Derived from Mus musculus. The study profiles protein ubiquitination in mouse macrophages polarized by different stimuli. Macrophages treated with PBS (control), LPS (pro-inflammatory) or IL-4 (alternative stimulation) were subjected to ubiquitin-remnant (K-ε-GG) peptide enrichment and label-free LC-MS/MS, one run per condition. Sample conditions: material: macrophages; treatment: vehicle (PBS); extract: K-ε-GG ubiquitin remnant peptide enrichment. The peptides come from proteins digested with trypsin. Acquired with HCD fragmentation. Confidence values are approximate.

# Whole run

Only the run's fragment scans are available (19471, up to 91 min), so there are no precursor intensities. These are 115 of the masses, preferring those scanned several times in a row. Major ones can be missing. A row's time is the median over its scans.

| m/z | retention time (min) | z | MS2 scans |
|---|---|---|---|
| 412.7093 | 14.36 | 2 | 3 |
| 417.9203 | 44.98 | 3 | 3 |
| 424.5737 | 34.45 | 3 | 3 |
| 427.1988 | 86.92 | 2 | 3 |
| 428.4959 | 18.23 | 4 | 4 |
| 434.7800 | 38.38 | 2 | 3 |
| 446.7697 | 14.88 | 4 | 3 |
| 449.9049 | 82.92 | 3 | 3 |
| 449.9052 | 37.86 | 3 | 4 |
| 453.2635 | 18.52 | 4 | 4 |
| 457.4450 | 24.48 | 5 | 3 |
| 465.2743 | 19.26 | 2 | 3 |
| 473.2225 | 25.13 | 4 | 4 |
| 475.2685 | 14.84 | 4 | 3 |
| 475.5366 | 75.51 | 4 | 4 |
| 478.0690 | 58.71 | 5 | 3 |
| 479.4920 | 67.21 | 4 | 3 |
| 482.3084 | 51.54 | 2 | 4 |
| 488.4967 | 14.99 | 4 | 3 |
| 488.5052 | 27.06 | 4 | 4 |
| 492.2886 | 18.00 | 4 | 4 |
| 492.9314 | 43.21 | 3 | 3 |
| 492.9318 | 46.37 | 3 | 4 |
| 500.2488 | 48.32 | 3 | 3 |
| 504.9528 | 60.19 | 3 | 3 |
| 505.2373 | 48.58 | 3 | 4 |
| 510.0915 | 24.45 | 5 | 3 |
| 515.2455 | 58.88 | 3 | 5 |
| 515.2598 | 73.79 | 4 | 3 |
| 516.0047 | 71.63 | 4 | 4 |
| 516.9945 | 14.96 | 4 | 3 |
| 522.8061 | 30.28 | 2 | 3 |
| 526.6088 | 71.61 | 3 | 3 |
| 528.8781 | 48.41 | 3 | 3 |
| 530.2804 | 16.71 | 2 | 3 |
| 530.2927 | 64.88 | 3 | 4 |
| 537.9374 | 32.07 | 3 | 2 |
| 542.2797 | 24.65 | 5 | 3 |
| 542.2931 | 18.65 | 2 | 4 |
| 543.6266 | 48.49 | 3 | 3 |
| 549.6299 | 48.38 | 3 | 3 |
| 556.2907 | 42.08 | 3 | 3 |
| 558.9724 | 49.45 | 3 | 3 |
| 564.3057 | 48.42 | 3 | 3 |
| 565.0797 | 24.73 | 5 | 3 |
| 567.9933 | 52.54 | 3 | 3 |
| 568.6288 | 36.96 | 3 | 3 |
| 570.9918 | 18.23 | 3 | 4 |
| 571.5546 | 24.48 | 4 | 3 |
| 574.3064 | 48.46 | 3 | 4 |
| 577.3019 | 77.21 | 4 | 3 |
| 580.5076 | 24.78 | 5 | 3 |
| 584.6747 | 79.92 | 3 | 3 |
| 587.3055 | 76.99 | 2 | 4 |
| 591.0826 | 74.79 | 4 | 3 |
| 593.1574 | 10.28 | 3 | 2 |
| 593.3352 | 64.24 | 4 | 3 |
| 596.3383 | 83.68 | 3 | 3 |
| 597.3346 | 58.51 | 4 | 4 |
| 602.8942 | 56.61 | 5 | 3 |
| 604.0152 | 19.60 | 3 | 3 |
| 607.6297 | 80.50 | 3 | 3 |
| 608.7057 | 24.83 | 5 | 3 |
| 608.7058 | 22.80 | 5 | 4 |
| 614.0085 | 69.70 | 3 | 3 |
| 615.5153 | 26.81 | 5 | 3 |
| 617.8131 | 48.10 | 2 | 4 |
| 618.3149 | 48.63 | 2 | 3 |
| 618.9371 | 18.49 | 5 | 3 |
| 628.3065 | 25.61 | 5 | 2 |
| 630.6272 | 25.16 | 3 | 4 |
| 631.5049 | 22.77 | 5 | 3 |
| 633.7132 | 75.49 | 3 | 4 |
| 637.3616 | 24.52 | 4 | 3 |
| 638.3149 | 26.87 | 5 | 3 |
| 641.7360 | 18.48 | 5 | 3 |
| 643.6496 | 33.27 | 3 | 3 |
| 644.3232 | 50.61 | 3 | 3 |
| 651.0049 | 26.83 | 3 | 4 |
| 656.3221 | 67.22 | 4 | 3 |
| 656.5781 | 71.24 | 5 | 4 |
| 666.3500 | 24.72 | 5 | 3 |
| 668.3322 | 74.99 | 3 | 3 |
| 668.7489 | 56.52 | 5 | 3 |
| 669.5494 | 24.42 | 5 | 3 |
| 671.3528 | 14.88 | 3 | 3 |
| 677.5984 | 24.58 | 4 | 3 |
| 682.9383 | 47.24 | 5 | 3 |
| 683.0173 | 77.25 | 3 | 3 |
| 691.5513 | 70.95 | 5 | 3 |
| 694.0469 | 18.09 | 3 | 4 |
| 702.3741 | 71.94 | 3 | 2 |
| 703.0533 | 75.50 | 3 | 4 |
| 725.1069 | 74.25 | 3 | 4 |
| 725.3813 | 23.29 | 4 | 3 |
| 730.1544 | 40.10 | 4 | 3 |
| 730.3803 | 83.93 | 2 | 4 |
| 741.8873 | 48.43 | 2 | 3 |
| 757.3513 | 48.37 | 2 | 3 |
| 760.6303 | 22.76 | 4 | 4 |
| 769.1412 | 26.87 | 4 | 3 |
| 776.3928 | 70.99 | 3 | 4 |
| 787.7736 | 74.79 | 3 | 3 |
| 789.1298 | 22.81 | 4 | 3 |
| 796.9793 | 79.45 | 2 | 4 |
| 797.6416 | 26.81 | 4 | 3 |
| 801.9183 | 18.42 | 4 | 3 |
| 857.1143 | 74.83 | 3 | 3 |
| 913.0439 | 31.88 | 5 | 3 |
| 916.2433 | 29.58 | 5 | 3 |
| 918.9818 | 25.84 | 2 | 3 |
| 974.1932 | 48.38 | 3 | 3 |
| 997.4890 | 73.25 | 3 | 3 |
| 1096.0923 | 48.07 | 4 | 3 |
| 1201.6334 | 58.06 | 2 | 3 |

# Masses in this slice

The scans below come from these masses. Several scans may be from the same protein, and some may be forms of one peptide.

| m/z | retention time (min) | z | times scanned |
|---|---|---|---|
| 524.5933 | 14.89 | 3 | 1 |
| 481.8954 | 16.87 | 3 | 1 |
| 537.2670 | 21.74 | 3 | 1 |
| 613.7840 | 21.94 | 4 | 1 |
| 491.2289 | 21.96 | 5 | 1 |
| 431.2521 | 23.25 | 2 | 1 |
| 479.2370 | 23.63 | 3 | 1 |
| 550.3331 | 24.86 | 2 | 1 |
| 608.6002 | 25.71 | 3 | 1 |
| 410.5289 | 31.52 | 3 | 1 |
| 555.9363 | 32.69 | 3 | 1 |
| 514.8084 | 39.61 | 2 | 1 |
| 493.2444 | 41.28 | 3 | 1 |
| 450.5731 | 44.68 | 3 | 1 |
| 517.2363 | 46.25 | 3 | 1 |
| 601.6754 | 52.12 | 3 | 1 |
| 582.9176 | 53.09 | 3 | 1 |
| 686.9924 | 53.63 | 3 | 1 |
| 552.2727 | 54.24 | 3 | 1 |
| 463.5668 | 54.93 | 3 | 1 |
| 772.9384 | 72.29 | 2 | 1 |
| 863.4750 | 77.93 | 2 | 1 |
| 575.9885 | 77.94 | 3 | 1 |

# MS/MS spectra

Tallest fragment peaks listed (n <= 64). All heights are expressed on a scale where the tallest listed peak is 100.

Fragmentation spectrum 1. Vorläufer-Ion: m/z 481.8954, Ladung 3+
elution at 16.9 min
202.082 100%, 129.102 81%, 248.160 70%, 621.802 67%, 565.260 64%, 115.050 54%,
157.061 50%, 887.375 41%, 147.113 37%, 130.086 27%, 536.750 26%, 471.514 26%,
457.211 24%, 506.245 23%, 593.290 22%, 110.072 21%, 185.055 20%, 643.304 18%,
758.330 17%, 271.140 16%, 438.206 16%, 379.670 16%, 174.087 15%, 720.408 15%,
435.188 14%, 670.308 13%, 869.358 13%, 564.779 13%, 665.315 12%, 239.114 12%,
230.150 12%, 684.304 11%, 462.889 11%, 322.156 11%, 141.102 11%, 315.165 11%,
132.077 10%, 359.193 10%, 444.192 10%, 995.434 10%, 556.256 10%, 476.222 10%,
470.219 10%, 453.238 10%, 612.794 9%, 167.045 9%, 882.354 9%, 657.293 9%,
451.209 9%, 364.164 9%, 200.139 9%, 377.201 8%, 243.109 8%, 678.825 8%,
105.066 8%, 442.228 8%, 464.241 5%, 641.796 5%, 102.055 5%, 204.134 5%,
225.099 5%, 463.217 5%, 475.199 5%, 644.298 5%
Fragment matches: Imm-E (102.055); Imm-H (110.072); y1-H2O (129.102); y1-NH3 (130.086); y1 (147.113); a2 (174.087); b2-NH3 (185.055); b2 (202.082); y2-H2O (230.150); y2 (248.160); b3 (315.165); y5 2+ (322.156); y3-H2O (359.193); y3 (377.201); y6 2+ (379.670); y7-H2O 2+ (435.188); y7 2+ (444.192); precursor-NH3 3+ (476.222); y4 (506.245); y8-H2O 2+ (556.256); y8 2+ (565.260); y9-H2O 2+ (612.794); y9 2+ (621.802); y5 (643.304); y10-NH3 2+ (670.308); y10 2+ (678.825); y6 (758.330); y7-H2O (869.358); y7 (887.375)
Peptide: SNLK[GG]EDHEETK
Conf.: 0.99
Protein: Sodium-dependent phosphate transporter 1 (Slc20a1, Q61609)

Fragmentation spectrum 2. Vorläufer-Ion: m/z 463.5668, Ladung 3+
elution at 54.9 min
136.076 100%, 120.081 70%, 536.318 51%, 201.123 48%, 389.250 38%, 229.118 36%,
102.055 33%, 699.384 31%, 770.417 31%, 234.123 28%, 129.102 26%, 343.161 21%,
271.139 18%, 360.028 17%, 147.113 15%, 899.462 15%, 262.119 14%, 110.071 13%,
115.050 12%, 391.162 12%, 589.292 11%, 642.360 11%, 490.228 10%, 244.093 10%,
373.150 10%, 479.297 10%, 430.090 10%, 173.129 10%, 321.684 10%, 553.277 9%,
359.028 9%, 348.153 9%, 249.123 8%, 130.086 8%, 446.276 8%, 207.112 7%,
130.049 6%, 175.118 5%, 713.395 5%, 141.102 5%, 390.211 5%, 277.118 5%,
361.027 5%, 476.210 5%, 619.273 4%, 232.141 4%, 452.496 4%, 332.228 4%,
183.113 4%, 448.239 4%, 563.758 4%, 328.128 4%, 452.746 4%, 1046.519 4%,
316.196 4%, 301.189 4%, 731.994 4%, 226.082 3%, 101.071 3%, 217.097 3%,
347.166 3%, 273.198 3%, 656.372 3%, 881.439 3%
Fragment matches: Imm-E (102.055); Imm-F (120.081); y1-H2O (129.102); y1-NH3 (130.086); Imm-Y (136.076); y1 (147.113); a2 (201.123); EN-H2O internal (226.082); b2 (229.118); NF-CO internal (234.123); EN internal (244.093); FE-CO internal (249.123); NF internal (262.119); FE internal (277.118); b3 (343.161); FEA internal (348.153); ENF-H2O internal (373.150); y2 (389.250); FK[GG] internal (390.211); ENF internal (391.162); b4 (490.228); y3 (536.318); YFK[GG] internal (553.277); b5 (619.273); y4 (699.384); y5 (770.417); y6 (899.462); y7 (1046.519)
Peptide: VENFEAYFK[GG]K
Conf.: 0.99
Protein: Receptor-type tyrosine-protein phosphatase eta (Ptprj, Q64455)

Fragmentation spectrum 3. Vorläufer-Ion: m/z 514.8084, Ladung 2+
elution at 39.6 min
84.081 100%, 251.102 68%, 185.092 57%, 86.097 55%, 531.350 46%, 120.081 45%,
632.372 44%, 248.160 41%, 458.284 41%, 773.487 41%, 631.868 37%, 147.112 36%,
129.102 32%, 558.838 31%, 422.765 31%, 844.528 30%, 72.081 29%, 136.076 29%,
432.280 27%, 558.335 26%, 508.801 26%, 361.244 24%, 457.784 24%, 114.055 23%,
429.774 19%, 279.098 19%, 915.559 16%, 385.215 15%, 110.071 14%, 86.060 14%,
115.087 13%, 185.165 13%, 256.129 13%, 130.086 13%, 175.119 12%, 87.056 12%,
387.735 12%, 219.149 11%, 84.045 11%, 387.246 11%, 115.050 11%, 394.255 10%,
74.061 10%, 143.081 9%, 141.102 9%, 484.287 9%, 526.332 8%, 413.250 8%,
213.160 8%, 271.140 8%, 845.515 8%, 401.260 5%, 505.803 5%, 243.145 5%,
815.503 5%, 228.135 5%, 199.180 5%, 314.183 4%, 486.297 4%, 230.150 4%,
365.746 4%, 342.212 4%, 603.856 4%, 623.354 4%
Fragment matches: Imm-V (72.081); Imm-T (74.061); Imm-K-NH3 (84.081); a1 (86.060); Imm-L/I (86.097); b1 (114.055); AA-CO internal (115.087); y1-H2O (129.102); y1-NH3 (130.086); AA internal (143.081); y1 (147.112); b2 (185.092); a3 (228.135); y2-H2O (230.150); y2 (248.160); b3 (256.129); AK[GG] internal (314.183); K[GG]V internal (342.212); y3 (361.244); y6 2+ (387.246); AK[GG]V internal (413.250); y7 2+ (422.765); y4 (432.280); y8 2+ (458.284); AAK[GG]V internal (484.287); precursor-H2O 2+ (505.803); K[GG]VAL internal (526.332); y5 (531.350); y6 (773.487); y7 (844.528); y8 (915.559)
Peptide: [Acetyl]-AAAK[GG]VALTK
Conf.: 0.99
Protein: Electrogenic aspartate/glutamate antiporter SLC25A13, mitochondrial (Slc25a13, Q9QXX4)

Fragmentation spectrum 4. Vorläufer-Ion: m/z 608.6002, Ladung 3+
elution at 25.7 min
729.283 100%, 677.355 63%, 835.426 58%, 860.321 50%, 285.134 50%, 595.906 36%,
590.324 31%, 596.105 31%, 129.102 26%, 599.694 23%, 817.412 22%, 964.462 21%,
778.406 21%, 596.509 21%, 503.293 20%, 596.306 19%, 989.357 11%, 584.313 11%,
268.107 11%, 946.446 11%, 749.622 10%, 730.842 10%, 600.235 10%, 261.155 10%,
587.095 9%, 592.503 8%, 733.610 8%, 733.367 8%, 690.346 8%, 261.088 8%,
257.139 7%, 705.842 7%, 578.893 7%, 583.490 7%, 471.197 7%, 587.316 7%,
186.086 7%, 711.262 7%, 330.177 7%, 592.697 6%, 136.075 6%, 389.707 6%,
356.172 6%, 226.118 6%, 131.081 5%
Fragment matches: y1-H2O (129.102); y2 2+ (131.081); a2 (257.139); EM internal (261.088); y2 (261.155); b2 (285.134); y5-H2O 2+ (330.177); b3 (356.172); y6 2+ (389.707); b4 (471.197); y3 (503.293); y4 (590.324); b5 (600.235); y5 (677.355); b6-H2O (711.262); b6 (729.283); y6 (778.406); y7-H2O (817.412); y7 (835.426); b7 (860.321); y8-H2O (946.446); y8 (964.462); b8 (989.357)
Peptide: FHADEEMEGTSSK[GG]NK
Conf.: 0.99
Protein: Phosphatidylinositol 3,4,5-trisphosphate-dependent Rac exchanger 1 protein (Prex1, Q69ZK0)

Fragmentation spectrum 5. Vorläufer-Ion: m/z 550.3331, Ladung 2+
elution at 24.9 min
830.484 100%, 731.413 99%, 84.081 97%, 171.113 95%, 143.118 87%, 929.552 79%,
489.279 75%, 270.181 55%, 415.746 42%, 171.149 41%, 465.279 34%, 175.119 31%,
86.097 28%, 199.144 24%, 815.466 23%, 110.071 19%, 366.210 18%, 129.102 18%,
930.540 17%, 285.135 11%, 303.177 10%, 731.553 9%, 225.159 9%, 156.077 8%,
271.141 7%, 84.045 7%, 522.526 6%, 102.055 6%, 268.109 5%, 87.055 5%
Fragment matches: Imm-Q-NH3 (84.045); a2 (143.118); b2 (171.113); VV-CO internal (171.149); y1 (175.119); VV internal (199.144); b3 (270.181); y2 (303.177); y5 2+ (366.210); y6 2+ (415.746); y7 2+ (465.279); y4 (489.279); y5 (731.413); y6 (830.484); y7 (929.552)
Peptide: AVVVK[GG]SVQR
Conf.: 0.99
Protein: Phosphatidylinositol 3,4,5-trisphosphate-dependent Rac exchanger 1 protein (Prex1, Q69ZK0)

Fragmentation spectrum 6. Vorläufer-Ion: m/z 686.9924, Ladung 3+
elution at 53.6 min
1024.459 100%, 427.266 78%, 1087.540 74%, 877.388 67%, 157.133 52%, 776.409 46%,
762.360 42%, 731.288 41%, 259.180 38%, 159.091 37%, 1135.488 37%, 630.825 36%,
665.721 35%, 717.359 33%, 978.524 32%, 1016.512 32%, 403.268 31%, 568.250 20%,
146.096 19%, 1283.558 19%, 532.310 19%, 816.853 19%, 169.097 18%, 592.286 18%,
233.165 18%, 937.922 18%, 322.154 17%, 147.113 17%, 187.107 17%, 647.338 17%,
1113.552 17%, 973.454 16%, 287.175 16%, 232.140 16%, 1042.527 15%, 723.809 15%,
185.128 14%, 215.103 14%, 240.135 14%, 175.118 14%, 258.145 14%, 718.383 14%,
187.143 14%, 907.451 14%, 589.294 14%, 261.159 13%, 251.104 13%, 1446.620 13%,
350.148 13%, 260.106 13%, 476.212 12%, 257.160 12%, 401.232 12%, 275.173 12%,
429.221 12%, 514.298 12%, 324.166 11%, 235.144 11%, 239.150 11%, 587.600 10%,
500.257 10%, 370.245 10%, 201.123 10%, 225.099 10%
Fragment matches: y1 (147.113); a2 (157.133); Imm-W (159.091); b2 (185.128); y2-H2O (257.160); y2-NH3 (258.145); MQ internal (260.106); y2 (275.173); WY-CO internal (322.154); y5 2+ (324.166); WY internal (350.148); K[GG]W-CO internal (401.232); y3 (403.268); b3 (427.266); K[GG]W internal (429.221); y4-H2O (514.298); y4 (532.310); y9-NH3 2+ (568.250); K[GG]WY internal (592.286); y5 (647.338); y11 2+ (723.809); y6 (762.360); b5 (776.409); y12 2+ (816.853); y7 (877.388); b6 (907.451); y13 2+ (937.922); y14 2+ (973.454); y8 (1024.459); y9-NH3 (1135.488); y10 (1283.558); y11 (1446.620)
Peptide: LAK[GG]WYMQFDDDEKQK
Conf.: 0.99
Protein: AP-2 complex subunit sigma (Ap2s1, P62743)

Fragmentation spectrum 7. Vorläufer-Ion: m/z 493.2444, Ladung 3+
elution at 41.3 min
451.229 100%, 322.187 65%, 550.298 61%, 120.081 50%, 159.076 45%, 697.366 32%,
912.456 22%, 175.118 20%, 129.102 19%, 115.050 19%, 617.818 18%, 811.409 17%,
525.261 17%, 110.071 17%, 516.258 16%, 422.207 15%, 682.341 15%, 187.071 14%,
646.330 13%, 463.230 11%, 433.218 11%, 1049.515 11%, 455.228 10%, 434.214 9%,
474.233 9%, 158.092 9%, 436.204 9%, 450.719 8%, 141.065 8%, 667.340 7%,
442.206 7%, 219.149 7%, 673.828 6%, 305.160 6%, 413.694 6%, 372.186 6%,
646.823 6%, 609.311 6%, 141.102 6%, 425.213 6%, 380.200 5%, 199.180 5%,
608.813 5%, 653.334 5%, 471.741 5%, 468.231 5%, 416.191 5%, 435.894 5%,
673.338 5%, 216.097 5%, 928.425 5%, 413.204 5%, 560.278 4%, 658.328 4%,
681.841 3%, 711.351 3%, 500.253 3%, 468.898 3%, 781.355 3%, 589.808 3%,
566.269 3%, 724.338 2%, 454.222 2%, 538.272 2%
Fragment matches: Imm-H (110.071); Imm-F (120.081); y1-NH3 (158.092); a2 (159.076); y1 (175.118); b2 (187.071); TN internal (216.097); y2-NH3 (305.160); y2 (322.187); K[GG]H internal (380.200); y3-H2O (433.218); y3 (451.229); y8-H2O 2+ (516.258); y8 2+ (525.261); a4 (538.272); y4 (550.298); b4 (566.269); y9 2+ (646.330); y10-NH3 2+ (673.338); y5 (697.366); b6 (781.355); y6 (811.409); y7 (912.456); b7 (928.425); y8 (1049.515)
Peptide: DAK[GG]HTNFVEFR
Conf.: 0.99
Protein: AP-2 complex subunit sigma (Ap2s1, P62743)

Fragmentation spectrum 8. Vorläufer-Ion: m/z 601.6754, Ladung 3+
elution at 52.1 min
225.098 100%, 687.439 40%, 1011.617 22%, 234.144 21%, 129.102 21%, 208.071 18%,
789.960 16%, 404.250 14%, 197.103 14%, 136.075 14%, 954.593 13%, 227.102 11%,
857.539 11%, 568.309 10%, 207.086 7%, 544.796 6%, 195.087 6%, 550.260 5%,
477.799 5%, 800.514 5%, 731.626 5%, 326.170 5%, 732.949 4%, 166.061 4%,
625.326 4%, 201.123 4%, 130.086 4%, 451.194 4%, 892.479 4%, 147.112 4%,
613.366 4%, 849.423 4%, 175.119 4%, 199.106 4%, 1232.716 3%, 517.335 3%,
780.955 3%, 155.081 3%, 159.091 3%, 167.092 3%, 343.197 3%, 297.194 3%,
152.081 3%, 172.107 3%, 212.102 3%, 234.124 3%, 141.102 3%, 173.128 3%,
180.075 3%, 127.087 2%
Fragment matches: GP-CO internal (127.087); y1-H2O (129.102); y1-NH3 (130.086); y1 (147.112); GP internal (155.081); IS-CO internal (173.128); a2 (197.103); PE-CO internal (199.106); IS internal (201.123); b2-H2O (207.086); GPG internal (212.102); b2 (225.098); PE internal (227.102); y2 (234.144); PEV internal (326.170); y4 (404.250); b4 (451.194); y10 2+ (477.799); y5 (517.335); b5 (550.260); PEVK[GG] internal (568.309); PEVK[GG]G internal (625.326); y7 (687.439); y15-H2O 2+ (780.955); y15 2+ (789.960); y8 (800.514); b7 (849.423); y9 (857.539); y10 (954.593); y11 (1011.617)
Peptide: SHPEVK[GG]GPGIGLLGISK
Conf.: 0.99
Protein: Acyl-coenzyme A thioesterase 1 (Acot1, O55137) (or a close relative)

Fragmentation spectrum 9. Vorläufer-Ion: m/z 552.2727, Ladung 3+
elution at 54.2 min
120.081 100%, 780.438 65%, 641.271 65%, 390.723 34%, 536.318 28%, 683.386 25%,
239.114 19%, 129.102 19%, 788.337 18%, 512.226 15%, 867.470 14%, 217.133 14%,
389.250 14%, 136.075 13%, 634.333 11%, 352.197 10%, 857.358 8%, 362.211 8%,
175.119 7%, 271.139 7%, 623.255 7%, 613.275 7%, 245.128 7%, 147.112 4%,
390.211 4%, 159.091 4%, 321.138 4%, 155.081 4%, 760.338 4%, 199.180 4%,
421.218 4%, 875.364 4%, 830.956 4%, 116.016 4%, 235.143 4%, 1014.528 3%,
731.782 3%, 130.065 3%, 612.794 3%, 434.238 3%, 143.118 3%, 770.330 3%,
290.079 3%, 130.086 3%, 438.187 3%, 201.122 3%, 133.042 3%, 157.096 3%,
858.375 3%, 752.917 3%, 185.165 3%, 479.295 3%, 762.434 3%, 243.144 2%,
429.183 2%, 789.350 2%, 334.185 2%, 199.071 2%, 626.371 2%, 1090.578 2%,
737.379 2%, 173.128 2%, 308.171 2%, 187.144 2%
Fragment matches: Imm-F (120.081); y1-H2O (129.102); y1-NH3 (130.086); Imm-C(cam) (133.042); y1 (147.112); PF-CO internal (217.133); b2 (239.114); PF internal (245.128); C[Carbamidomethyl]E internal (290.079); b5 2+ (321.138); b3-H2O (334.185); b3 (352.197); y2 (389.250); FK[GG] internal (390.211); y5 2+ (390.723); b7-H2O 2+ (429.183); y6 2+ (434.238); b7 2+ (438.187); b4 (512.226); y3 (536.318); a5 (613.275); b5-H2O (623.255); PFFK[GG] internal (634.333); b5 (641.271); y4 (683.386); a6 (760.338); b6-H2O (770.330); y5 (780.438); b6 (788.337); b7-H2O (857.358); y6 (867.470); b7 (875.364)
Peptide: HTIC[Carbamidomethyl]EFSPFFK[GG]K
Conf.: 0.99
Protein: Kinesin-like protein KIF16B (Kif16b, B1AVY7)

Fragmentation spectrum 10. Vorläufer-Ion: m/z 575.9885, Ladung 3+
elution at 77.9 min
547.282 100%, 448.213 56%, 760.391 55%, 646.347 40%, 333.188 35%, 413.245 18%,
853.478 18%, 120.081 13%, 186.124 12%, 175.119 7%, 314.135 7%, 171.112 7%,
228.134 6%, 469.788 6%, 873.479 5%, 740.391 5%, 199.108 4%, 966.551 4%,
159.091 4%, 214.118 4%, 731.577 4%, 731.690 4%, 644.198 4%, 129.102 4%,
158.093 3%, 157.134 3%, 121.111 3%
Fragment matches: y1-NH3 (158.093); a2 (171.112); y1 (175.119); NV-CO internal (186.124); b2 (199.108); NV internal (214.118); LN internal (228.134); b3 (314.135); y3 (333.188); y4 (448.213); y5 (547.282); y6 (646.347); b6 (740.391); y7 (760.391); b7 (853.478); y8 (873.479); b8 (966.551)
Peptide: TPDLK[GG]ALLNVVDSAR
Conf.: 0.99
Protein: 5'-3' exonuclease PLD3 (Pld3, O35405)

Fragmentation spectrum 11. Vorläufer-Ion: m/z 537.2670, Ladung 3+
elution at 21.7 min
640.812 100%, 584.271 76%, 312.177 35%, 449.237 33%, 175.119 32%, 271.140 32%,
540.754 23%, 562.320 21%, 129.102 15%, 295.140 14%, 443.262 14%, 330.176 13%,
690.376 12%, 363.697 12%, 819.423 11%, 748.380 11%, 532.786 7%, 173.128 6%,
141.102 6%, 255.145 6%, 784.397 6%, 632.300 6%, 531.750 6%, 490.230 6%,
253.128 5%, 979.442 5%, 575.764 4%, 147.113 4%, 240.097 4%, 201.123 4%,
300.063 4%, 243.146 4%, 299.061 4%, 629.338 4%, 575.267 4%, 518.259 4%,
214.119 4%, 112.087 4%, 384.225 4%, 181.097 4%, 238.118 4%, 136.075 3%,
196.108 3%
Fragment matches: Imm-R-NH3 (112.087); LS-CO internal (173.128); y1 (175.119); LS internal (201.123); y2 (312.177); b2 (330.176); b3 (443.262); y3 (449.237); y7 2+ (490.230); y8-H2O 2+ (531.750); y8 2+ (540.754); y4 (562.320); y9-H2O 2+ (575.267); y9-H2O 2+ M+1 (575.764); y9 2+ (584.271); y10-NH3 2+ (632.300); y10 2+ (640.812); y5 (690.376); y6 (819.423)
Peptide: SK[GG]LSTC[Carbamidomethyl]EQLHHR
Conf.: 0.99
Protein: Phosphatidylinositol N-acetylglucosaminyltransferase subunit Q (Pigq, Q9QYT7)

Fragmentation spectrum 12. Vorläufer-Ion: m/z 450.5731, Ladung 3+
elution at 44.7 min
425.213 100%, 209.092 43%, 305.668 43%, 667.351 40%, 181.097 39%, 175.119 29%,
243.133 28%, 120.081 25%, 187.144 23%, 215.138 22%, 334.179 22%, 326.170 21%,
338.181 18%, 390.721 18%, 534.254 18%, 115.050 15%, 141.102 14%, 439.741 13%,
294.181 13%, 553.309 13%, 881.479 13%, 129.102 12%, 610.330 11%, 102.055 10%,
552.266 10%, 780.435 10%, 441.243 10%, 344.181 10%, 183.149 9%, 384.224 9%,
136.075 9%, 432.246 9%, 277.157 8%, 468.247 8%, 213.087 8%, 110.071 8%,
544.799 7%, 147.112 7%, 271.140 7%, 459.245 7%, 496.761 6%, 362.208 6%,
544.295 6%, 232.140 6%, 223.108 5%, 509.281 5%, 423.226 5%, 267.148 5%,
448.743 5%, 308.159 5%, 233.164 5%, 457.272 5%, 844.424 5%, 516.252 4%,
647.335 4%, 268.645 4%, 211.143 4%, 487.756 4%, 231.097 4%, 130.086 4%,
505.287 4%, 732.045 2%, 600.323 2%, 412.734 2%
Fragment matches: a1 (102.055); Imm-Y (136.075); y1 (175.119); PL-CO internal (183.149); TL-CO internal (187.144); b2-H2O (209.092); PL internal (211.143); ET-H2O internal (213.087); TL internal (215.138); ET internal (231.097); LE internal (243.133); LET-H2O internal (326.170); y4 2+ (334.179); y2 (338.181); LET internal (344.181); y5 2+ (390.721); y3 (425.213); y6 2+ (441.243); TLK[GG] internal (457.272); y7-H2O 2+ (496.761); b5-H2O (552.266); y4 (667.351); y5 (780.435); y6 (881.479)
Peptide: EPLETLK[GG]SYR
Conf.: 0.99
Protein: Mitochondrial amidoxime reducing component 2 (Mtarc2, Q922Q1) (or a close relative)

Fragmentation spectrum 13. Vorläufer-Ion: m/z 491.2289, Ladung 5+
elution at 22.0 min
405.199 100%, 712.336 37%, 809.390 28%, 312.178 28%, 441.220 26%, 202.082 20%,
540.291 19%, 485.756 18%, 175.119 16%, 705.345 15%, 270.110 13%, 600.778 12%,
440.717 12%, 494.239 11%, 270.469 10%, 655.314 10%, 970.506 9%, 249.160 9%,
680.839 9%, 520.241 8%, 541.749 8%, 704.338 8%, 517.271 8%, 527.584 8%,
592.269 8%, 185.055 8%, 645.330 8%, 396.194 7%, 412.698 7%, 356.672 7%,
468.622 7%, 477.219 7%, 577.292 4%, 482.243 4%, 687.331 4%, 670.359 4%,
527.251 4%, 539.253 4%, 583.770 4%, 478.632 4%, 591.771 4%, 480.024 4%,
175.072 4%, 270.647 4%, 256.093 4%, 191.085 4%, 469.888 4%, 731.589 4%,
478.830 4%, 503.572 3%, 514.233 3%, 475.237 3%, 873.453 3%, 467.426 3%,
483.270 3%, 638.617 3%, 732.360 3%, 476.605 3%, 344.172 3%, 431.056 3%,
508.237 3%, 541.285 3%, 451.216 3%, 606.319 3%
Fragment matches: y1 (175.119); b2-NH3 (185.055); b2 (202.082); PGD internal (270.110); y7 3+ (270.469); y4 2+ (270.647); y2 (312.178); b6 2+ (344.172); y6 2+ (356.672); y7-H2O 2+ (396.194); y7 2+ (405.199); b7 2+ (412.698); y8 2+ (440.717); y3 (441.220); b8 2+ (477.219); y9 2+ (514.233); y4 (540.291); b10 2+ (592.269); y5 (655.314); b6 (687.331); y6 (712.336); y7 (809.390)
Peptide: SNLKEDHEETK[GG]M[Oxidation]APGDVEHR
Conf.: 0.99
Protein: Sodium-dependent phosphate transporter 1 (Slc20a1, Q61609)

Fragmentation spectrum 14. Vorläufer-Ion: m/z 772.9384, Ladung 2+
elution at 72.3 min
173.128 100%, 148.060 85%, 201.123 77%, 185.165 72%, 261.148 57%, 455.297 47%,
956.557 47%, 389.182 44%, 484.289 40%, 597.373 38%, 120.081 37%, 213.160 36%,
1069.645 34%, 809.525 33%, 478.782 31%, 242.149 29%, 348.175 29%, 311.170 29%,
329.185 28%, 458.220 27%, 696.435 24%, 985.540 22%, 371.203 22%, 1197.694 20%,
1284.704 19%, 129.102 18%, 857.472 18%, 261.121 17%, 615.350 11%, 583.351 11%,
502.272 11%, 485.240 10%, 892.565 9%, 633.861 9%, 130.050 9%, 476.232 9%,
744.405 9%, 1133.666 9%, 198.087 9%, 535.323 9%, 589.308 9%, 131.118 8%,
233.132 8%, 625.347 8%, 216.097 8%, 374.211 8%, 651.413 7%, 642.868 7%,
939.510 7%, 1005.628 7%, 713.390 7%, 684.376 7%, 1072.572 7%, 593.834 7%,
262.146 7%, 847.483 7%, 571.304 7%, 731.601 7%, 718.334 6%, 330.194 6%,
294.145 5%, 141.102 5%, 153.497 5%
Fragment matches: y1-H2O (130.050); y1 (148.060); SL-CO internal (173.128); a2 (185.165); QS-H2O internal (198.087); SL internal (201.123); b2 (213.160); QS internal (216.097); QL internal (242.149); y2 (261.148); y3 (348.175); K[GG]Q internal (371.203); LLM[Oxidation] internal (374.211); M[Oxidation]LQ internal (389.182); b3 (455.297); y4-H2O (458.220); y4 (476.232); b7 2+ (478.782); LK[GG]Q internal (484.289); b8 2+ (535.323); y5-H2O (571.304); b4 (583.351); y5 (589.308); LK[GG]QL internal (597.373); b10-H2O 2+ (633.861); b10 2+ (642.868); b5 (696.435); y6-H2O (718.334); b6 (809.525); b7 (956.557); b8 (1069.645); y9-H2O (1072.572); b9 (1197.694)
Peptide: VLK[GG]QLLM[Oxidation]LQSLE
Conf.: 0.99
Protein: AP-2 complex subunit sigma (Ap2s1, P62743)

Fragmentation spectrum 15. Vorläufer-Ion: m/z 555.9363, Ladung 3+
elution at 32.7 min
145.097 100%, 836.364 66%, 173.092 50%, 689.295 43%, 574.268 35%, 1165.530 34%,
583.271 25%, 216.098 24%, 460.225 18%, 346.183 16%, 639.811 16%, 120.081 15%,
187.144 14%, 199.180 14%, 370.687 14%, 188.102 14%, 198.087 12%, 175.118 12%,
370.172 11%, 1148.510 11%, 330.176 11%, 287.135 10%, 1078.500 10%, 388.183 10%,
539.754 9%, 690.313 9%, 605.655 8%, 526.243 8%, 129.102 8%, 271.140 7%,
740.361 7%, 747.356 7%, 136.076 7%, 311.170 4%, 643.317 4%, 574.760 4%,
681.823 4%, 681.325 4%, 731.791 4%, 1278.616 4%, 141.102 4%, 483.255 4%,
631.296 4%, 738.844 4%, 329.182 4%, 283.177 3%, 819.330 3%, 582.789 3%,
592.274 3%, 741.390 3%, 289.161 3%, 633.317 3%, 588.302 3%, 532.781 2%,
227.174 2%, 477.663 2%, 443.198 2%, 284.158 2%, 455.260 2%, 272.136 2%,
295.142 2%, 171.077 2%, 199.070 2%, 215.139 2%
Fragment matches: Imm-F (120.081); a2 (145.097); b2 (173.092); y1 (175.118); TI-CO internal (187.144); NT-CO internal (188.102); NT-H2O internal (198.087); TI internal (215.139); NT internal (216.098); y2-NH3 (272.136); b3 (287.135); y2 (289.161); NTI-H2O internal (311.170); NTI internal (329.182); SK[GG] internal (330.176); y3 (346.183); b4-H2O (370.172); b4 (388.183); y4-NH3 (443.198); y4 (460.225); b5-H2O (483.255); y8 2+ (539.754); y5 (574.268); y9-NH3 2+ (574.760); y9 2+ (583.271); b6 (588.302); SK[GG]FD internal (592.274); y10-NH3 2+ (631.296); y10 2+ (639.811); y11-H2O 2+ (681.325); y11-NH3 2+ (681.823); y6 (689.295); y12-NH3 2+ (738.844); y12 2+ (747.356); y7-NH3 (819.330); y7 (836.364); y8 (1078.500); y9-NH3 (1148.510); y9 (1165.530); y10 (1278.616)
Peptide: TANTISK[GG]FDNNGNR
Conf.: 0.99
Protein: Protein kinase C beta type (Prkcb, P68404)

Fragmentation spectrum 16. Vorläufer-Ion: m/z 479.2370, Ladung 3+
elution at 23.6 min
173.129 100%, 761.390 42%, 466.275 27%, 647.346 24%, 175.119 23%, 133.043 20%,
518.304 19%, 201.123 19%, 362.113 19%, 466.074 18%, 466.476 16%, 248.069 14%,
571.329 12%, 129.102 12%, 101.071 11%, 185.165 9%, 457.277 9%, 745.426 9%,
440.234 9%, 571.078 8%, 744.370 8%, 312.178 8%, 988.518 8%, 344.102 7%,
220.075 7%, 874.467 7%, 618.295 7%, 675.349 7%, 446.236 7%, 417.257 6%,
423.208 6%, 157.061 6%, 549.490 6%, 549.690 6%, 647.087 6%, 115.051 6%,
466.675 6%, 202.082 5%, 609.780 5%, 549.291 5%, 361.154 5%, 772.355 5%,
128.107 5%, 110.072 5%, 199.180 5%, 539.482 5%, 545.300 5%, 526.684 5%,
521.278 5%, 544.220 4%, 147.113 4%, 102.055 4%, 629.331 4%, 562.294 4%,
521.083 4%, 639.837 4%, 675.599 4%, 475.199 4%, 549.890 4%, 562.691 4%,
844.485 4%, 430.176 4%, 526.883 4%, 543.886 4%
Fragment matches: Imm-E (102.055); Imm-C(cam) (133.043); a2 (173.129); y1 (175.119); b2 (201.123); SN internal (202.082); C[Carbamidomethyl]S-CO internal (220.075); C[Carbamidomethyl]S internal (248.069); C[Carbamidomethyl]SN-H2O internal (344.102); b3 (361.154); C[Carbamidomethyl]SN internal (362.113); y2 (417.257); b4-H2O (430.176); C[Carbamidomethyl]SNI internal (475.199); y3 (518.304); b5-H2O (544.220); y9-NH3 2+ (609.780); y9 2+ (618.295); y4-H2O (629.331); y4 (647.346); y5-NH3 (744.370); y5 (761.390); y6 (874.467); y7 (988.518)
Peptide: TVC[Carbamidomethyl]SNINETK[GG]R
Conf.: 0.99
Protein: Phosphatidylinositol 3,4,5-trisphosphate-dependent Rac exchanger 1 protein (Prex1, Q69ZK0)

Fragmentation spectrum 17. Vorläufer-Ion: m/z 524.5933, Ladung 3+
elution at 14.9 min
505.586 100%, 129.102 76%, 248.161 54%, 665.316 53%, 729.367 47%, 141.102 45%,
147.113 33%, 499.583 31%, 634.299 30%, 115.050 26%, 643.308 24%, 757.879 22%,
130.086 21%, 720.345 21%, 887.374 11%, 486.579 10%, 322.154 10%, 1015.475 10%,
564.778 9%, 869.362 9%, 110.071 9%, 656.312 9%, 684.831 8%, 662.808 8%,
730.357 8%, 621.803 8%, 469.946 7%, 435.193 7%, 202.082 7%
Relative to scan 1, the neutral mass is about 128.09 Da heavier. The peaks in common include that scan's y1, y2, y5, y5 2+ and y7.
Fragment matches: Imm-H (110.071); y1-H2O (129.102); y1-NH3 (130.086); y1 (147.113); y2 (248.161); y5 2+ (322.154); y7-H2O 2+ (435.193); y9 2+ (564.778); y10 2+ (621.803); y5 (643.308); y11-H2O 2+ (656.312); b10 2+ (662.808); y11 2+ (665.316); y7-H2O (869.362); y7 (887.374); y8 (1015.475)
Peptide: K[GG]SNLKEDHEETK
Conf.: 0.99
Protein: Sodium-dependent phosphate transporter 1 (Slc20a1, Q61609)

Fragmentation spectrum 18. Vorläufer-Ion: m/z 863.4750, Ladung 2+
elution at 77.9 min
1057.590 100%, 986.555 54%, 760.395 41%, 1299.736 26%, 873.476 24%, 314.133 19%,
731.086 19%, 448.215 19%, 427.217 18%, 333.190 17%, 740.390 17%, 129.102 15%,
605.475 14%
The same neutral mass as scan 10, in a different charge state and at about the same time. The peaks in common include scan 10's b3, b6, y3, y4, y7 and y8.
Fragment matches: b3 (314.133); y3 (333.190); b4 (427.217); y4 (448.215); b6 (740.390); y7 (760.395); y8 (873.476); y9 (986.555); y10 (1057.590); y11 (1299.736)
Peptide: TPDLK[GG]ALLNVVDSAR
Conf.: 0.99
Protein: 5'-3' exonuclease PLD3 (Pld3, O35405)

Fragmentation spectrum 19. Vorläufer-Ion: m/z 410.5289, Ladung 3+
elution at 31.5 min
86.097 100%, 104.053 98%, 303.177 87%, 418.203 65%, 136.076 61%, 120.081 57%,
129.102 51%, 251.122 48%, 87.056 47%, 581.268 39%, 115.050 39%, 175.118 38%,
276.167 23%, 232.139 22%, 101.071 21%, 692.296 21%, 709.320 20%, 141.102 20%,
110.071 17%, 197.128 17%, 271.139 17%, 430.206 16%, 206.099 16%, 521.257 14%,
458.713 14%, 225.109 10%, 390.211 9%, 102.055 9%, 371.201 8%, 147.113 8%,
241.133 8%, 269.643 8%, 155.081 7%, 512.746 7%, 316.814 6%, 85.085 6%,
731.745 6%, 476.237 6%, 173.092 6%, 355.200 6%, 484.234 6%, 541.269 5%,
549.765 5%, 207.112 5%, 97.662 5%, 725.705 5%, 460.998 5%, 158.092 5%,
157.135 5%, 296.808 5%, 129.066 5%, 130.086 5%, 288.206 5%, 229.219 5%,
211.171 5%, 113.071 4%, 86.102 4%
Fragment matches: Imm-Q (101.071); Imm-M (104.053); Imm-F (120.081); AG internal (129.066); Imm-Y (136.076); y1-NH3 (158.092); y1 (175.118); y2 (232.139); a2 (251.122); y3 (303.177); K[GG]Q internal (371.201); FK[GG] internal (390.211); y4 (418.203); y7 2+ (476.237); b3 (521.257); y8 2+ (549.765); y5 (581.268); y6-NH3 (692.296); y6 (709.320)
Peptide: MFK[GG]QYDAGR
Conf.: 0.99
Protein: EF-hand domain-containing protein D2 (Efhd2, Q9D8Y0)

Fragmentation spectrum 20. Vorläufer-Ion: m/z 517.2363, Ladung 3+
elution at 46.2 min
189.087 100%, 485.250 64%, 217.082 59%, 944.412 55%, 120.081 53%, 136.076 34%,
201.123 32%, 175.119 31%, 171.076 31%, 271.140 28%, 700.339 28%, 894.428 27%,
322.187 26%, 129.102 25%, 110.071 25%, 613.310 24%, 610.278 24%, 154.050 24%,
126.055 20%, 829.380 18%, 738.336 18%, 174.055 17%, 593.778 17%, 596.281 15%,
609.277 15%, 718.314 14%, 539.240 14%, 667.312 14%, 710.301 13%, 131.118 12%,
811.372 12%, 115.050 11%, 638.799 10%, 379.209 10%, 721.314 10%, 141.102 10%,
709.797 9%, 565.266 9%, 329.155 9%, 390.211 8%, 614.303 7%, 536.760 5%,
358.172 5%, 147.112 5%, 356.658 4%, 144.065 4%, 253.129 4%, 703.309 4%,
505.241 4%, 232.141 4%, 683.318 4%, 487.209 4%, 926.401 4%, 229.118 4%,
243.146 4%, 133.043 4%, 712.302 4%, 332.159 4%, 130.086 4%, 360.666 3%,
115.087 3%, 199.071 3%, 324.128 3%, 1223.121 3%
Fragment matches: Imm-F (120.081); Imm-Y (136.076); y1 (175.119); a2 (189.087); b2-H2O (199.071); b2 (217.082); y2 (322.187); K[GG]D internal (358.172); FK[GG] internal (390.211); y3 (485.250); FK[GG]D internal (505.241); y8 2+ (593.778); y4-NH3 (596.281); y4 (613.310); y9 2+ (667.312); y5-NH3 (683.318); y5 (700.339); b5-H2O (703.309); b5 (721.314); y6-H2O (811.372); y6 (829.380); y7-H2O (926.401); y7 (944.412)
Peptide: SEFK[GG]DESQYFR
Conf.: 0.99
Protein: Phosphatidylinositol 3,4,5-trisphosphate-dependent Rac exchanger 1 protein (Prex1, Q69ZK0)

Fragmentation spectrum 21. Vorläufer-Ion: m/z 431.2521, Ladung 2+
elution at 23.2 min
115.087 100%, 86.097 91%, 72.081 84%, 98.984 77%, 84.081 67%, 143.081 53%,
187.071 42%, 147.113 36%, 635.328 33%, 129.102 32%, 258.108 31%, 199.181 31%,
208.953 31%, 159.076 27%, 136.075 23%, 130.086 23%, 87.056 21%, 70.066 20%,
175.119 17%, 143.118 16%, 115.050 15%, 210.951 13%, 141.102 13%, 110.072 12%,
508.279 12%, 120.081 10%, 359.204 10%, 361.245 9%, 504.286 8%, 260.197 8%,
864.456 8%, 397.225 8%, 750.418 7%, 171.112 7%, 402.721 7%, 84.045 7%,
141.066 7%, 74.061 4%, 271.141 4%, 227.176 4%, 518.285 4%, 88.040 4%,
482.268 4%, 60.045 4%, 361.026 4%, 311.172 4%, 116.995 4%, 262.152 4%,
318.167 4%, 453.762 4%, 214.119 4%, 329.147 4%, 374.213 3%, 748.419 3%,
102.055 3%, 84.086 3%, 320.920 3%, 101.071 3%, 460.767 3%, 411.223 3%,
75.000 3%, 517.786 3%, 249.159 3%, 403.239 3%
Fragment matches: none
Peptide: not identified

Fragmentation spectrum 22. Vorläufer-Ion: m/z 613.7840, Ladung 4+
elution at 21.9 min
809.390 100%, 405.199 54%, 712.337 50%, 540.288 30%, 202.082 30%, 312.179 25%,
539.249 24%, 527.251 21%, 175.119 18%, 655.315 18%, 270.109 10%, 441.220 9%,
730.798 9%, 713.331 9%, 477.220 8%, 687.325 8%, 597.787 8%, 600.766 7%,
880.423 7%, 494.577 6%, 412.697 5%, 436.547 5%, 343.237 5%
The same neutral mass as scan 13, in a different charge state and at about the same time. The peaks in common include scan 13's y1, y2, y3, y4, y5, y6, y7 and y7 2+.
Fragment matches: y1 (175.119); b2 (202.082); PGD internal (270.109); y2 (312.179); y7 2+ (405.199); b7 2+ (412.697); y3 (441.220); b8 2+ (477.220); y4 (540.288); precursor-CH4SO 4+ (597.787); y5 (655.315); b6 (687.325); y6 (712.337); b11 2+ (713.331); y7 (809.390); y8 (880.423)
Peptide: SNLKEDHEETK[GG]M[Oxidation]APGDVEHR
Conf.: 0.95
Protein: Sodium-dependent phosphate transporter 1 (Slc20a1, Q61609)

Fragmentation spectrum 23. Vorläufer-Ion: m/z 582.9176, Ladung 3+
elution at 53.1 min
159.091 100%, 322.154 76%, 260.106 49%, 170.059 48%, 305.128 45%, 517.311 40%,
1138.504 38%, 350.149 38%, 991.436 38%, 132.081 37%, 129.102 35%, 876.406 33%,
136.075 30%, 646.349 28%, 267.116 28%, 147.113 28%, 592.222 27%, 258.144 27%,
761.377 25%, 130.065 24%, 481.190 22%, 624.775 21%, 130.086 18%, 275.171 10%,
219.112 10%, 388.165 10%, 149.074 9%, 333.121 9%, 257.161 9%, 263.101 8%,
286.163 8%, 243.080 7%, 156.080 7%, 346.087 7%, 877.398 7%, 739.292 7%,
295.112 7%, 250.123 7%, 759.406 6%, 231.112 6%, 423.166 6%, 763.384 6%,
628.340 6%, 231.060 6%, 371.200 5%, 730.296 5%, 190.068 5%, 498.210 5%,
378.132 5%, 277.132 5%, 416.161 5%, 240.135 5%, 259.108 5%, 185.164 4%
Fragment matches: y1-H2O (129.102); y1-NH3 (130.086); Imm-Y (136.075); y1 (147.113); Imm-W (159.091); DD internal (231.060); y2-H2O (257.161); y2-NH3 (258.144); MQ internal (260.106); FD internal (263.101); YM-CO internal (267.116); y2 (275.171); YM internal (295.112); a2 (322.154); DDD internal (346.087); b2 (350.149); K[GG]Q internal (371.200); FDD internal (378.132); YMQ internal (423.166); b3 (481.190); y3 (517.311); b4-NH3 (592.222); y9-H2O 2+ (624.775); y4-H2O (628.340); y4 (646.349); b5-NH3 (739.292); y5 (761.377); y6 (876.406); y7 (991.436); y8 (1138.504)
Peptide: WYMQFDDDEK[GG]QK
Conf.: 0.99
Protein: AP-2 complex subunit sigma (Ap2s1, P62743)

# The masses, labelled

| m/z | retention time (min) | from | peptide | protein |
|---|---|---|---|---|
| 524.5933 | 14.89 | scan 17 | K[GG]SNLKEDHEETK | Slc20a1 |
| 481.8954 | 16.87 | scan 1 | SNLK[GG]EDHEETK | Slc20a1 |
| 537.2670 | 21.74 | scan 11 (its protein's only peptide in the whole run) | SK[GG]LSTC[Carbamidomethyl]EQLHHR | Pigq (rests on one peptide) |
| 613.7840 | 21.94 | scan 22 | SNLKEDHEETK[GG]M[Oxidation]APGDVEHR | Slc20a1 |
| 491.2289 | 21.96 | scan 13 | SNLKEDHEETK[GG]M[Oxidation]APGDVEHR | Slc20a1 |
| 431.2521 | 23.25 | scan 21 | unlabelled | - |
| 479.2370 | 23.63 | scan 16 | TVC[Carbamidomethyl]SNINETK[GG]R | Prex1 |
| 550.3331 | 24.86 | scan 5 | AVVVK[GG]SVQR | Prex1 |
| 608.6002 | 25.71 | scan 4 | FHADEEMEGTSSK[GG]NK | Prex1 |
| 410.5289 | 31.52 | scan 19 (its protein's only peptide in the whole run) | MFK[GG]QYDAGR | Efhd2 (rests on one peptide) |
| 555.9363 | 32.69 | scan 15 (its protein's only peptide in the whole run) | TANTISK[GG]FDNNGNR | Prkcb (rests on one peptide) |
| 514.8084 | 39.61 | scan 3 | [Acetyl]-AAAK[GG]VALTK | Slc25a13 |
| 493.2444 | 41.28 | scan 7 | DAK[GG]HTNFVEFR | Ap2s1 |
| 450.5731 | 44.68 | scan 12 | EPLETLK[GG]SYR | Mtarc2 (or a close relative) |
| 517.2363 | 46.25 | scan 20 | SEFK[GG]DESQYFR | Prex1 |
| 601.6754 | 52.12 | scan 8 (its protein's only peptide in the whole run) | SHPEVK[GG]GPGIGLLGISK | Acot1 (or a close relative) (rests on one peptide) |
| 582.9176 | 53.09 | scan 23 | WYMQFDDDEK[GG]QK | Ap2s1 |
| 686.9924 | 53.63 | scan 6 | LAK[GG]WYMQFDDDEKQK | Ap2s1 |
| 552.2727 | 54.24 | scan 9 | HTIC[Carbamidomethyl]EFSPFFK[GG]K | Kif16b |
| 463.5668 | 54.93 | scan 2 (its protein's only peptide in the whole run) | VENFEAYFK[GG]K | Ptprj (rests on one peptide) |
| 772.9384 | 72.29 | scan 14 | VLK[GG]QLLM[Oxidation]LQSLE | Ap2s1 |
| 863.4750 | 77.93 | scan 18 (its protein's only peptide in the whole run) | TPDLK[GG]ALLNVVDSAR | Pld3 (rests on one peptide) |
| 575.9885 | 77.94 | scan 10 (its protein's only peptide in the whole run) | TPDLK[GG]ALLNVVDSAR | Pld3 (rests on one peptide) |

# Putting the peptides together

- Scans 1, 13, 17 and 22: 3 peptides of Sodium-dependent phosphate transporter 1 (Slc20a1, Q61609). These scans cover residues 279-299 of its 681 residues.
- Scans 4, 5, 16 and 20: 4 peptides of Phosphatidylinositol 3,4,5-trisphosphate-dependent Rac exchanger 1 protein (Prex1, Q69ZK0). These scans cover residues 227-237, 579-604 and 640-648 of its 1650 residues.
- Scans 6, 7, 14 and 23: 4 peptides of AP-2 complex subunit sigma (Ap2s1, P62743). These scans cover residues 16-30, 43-53 and 131-142 of its 142 residues.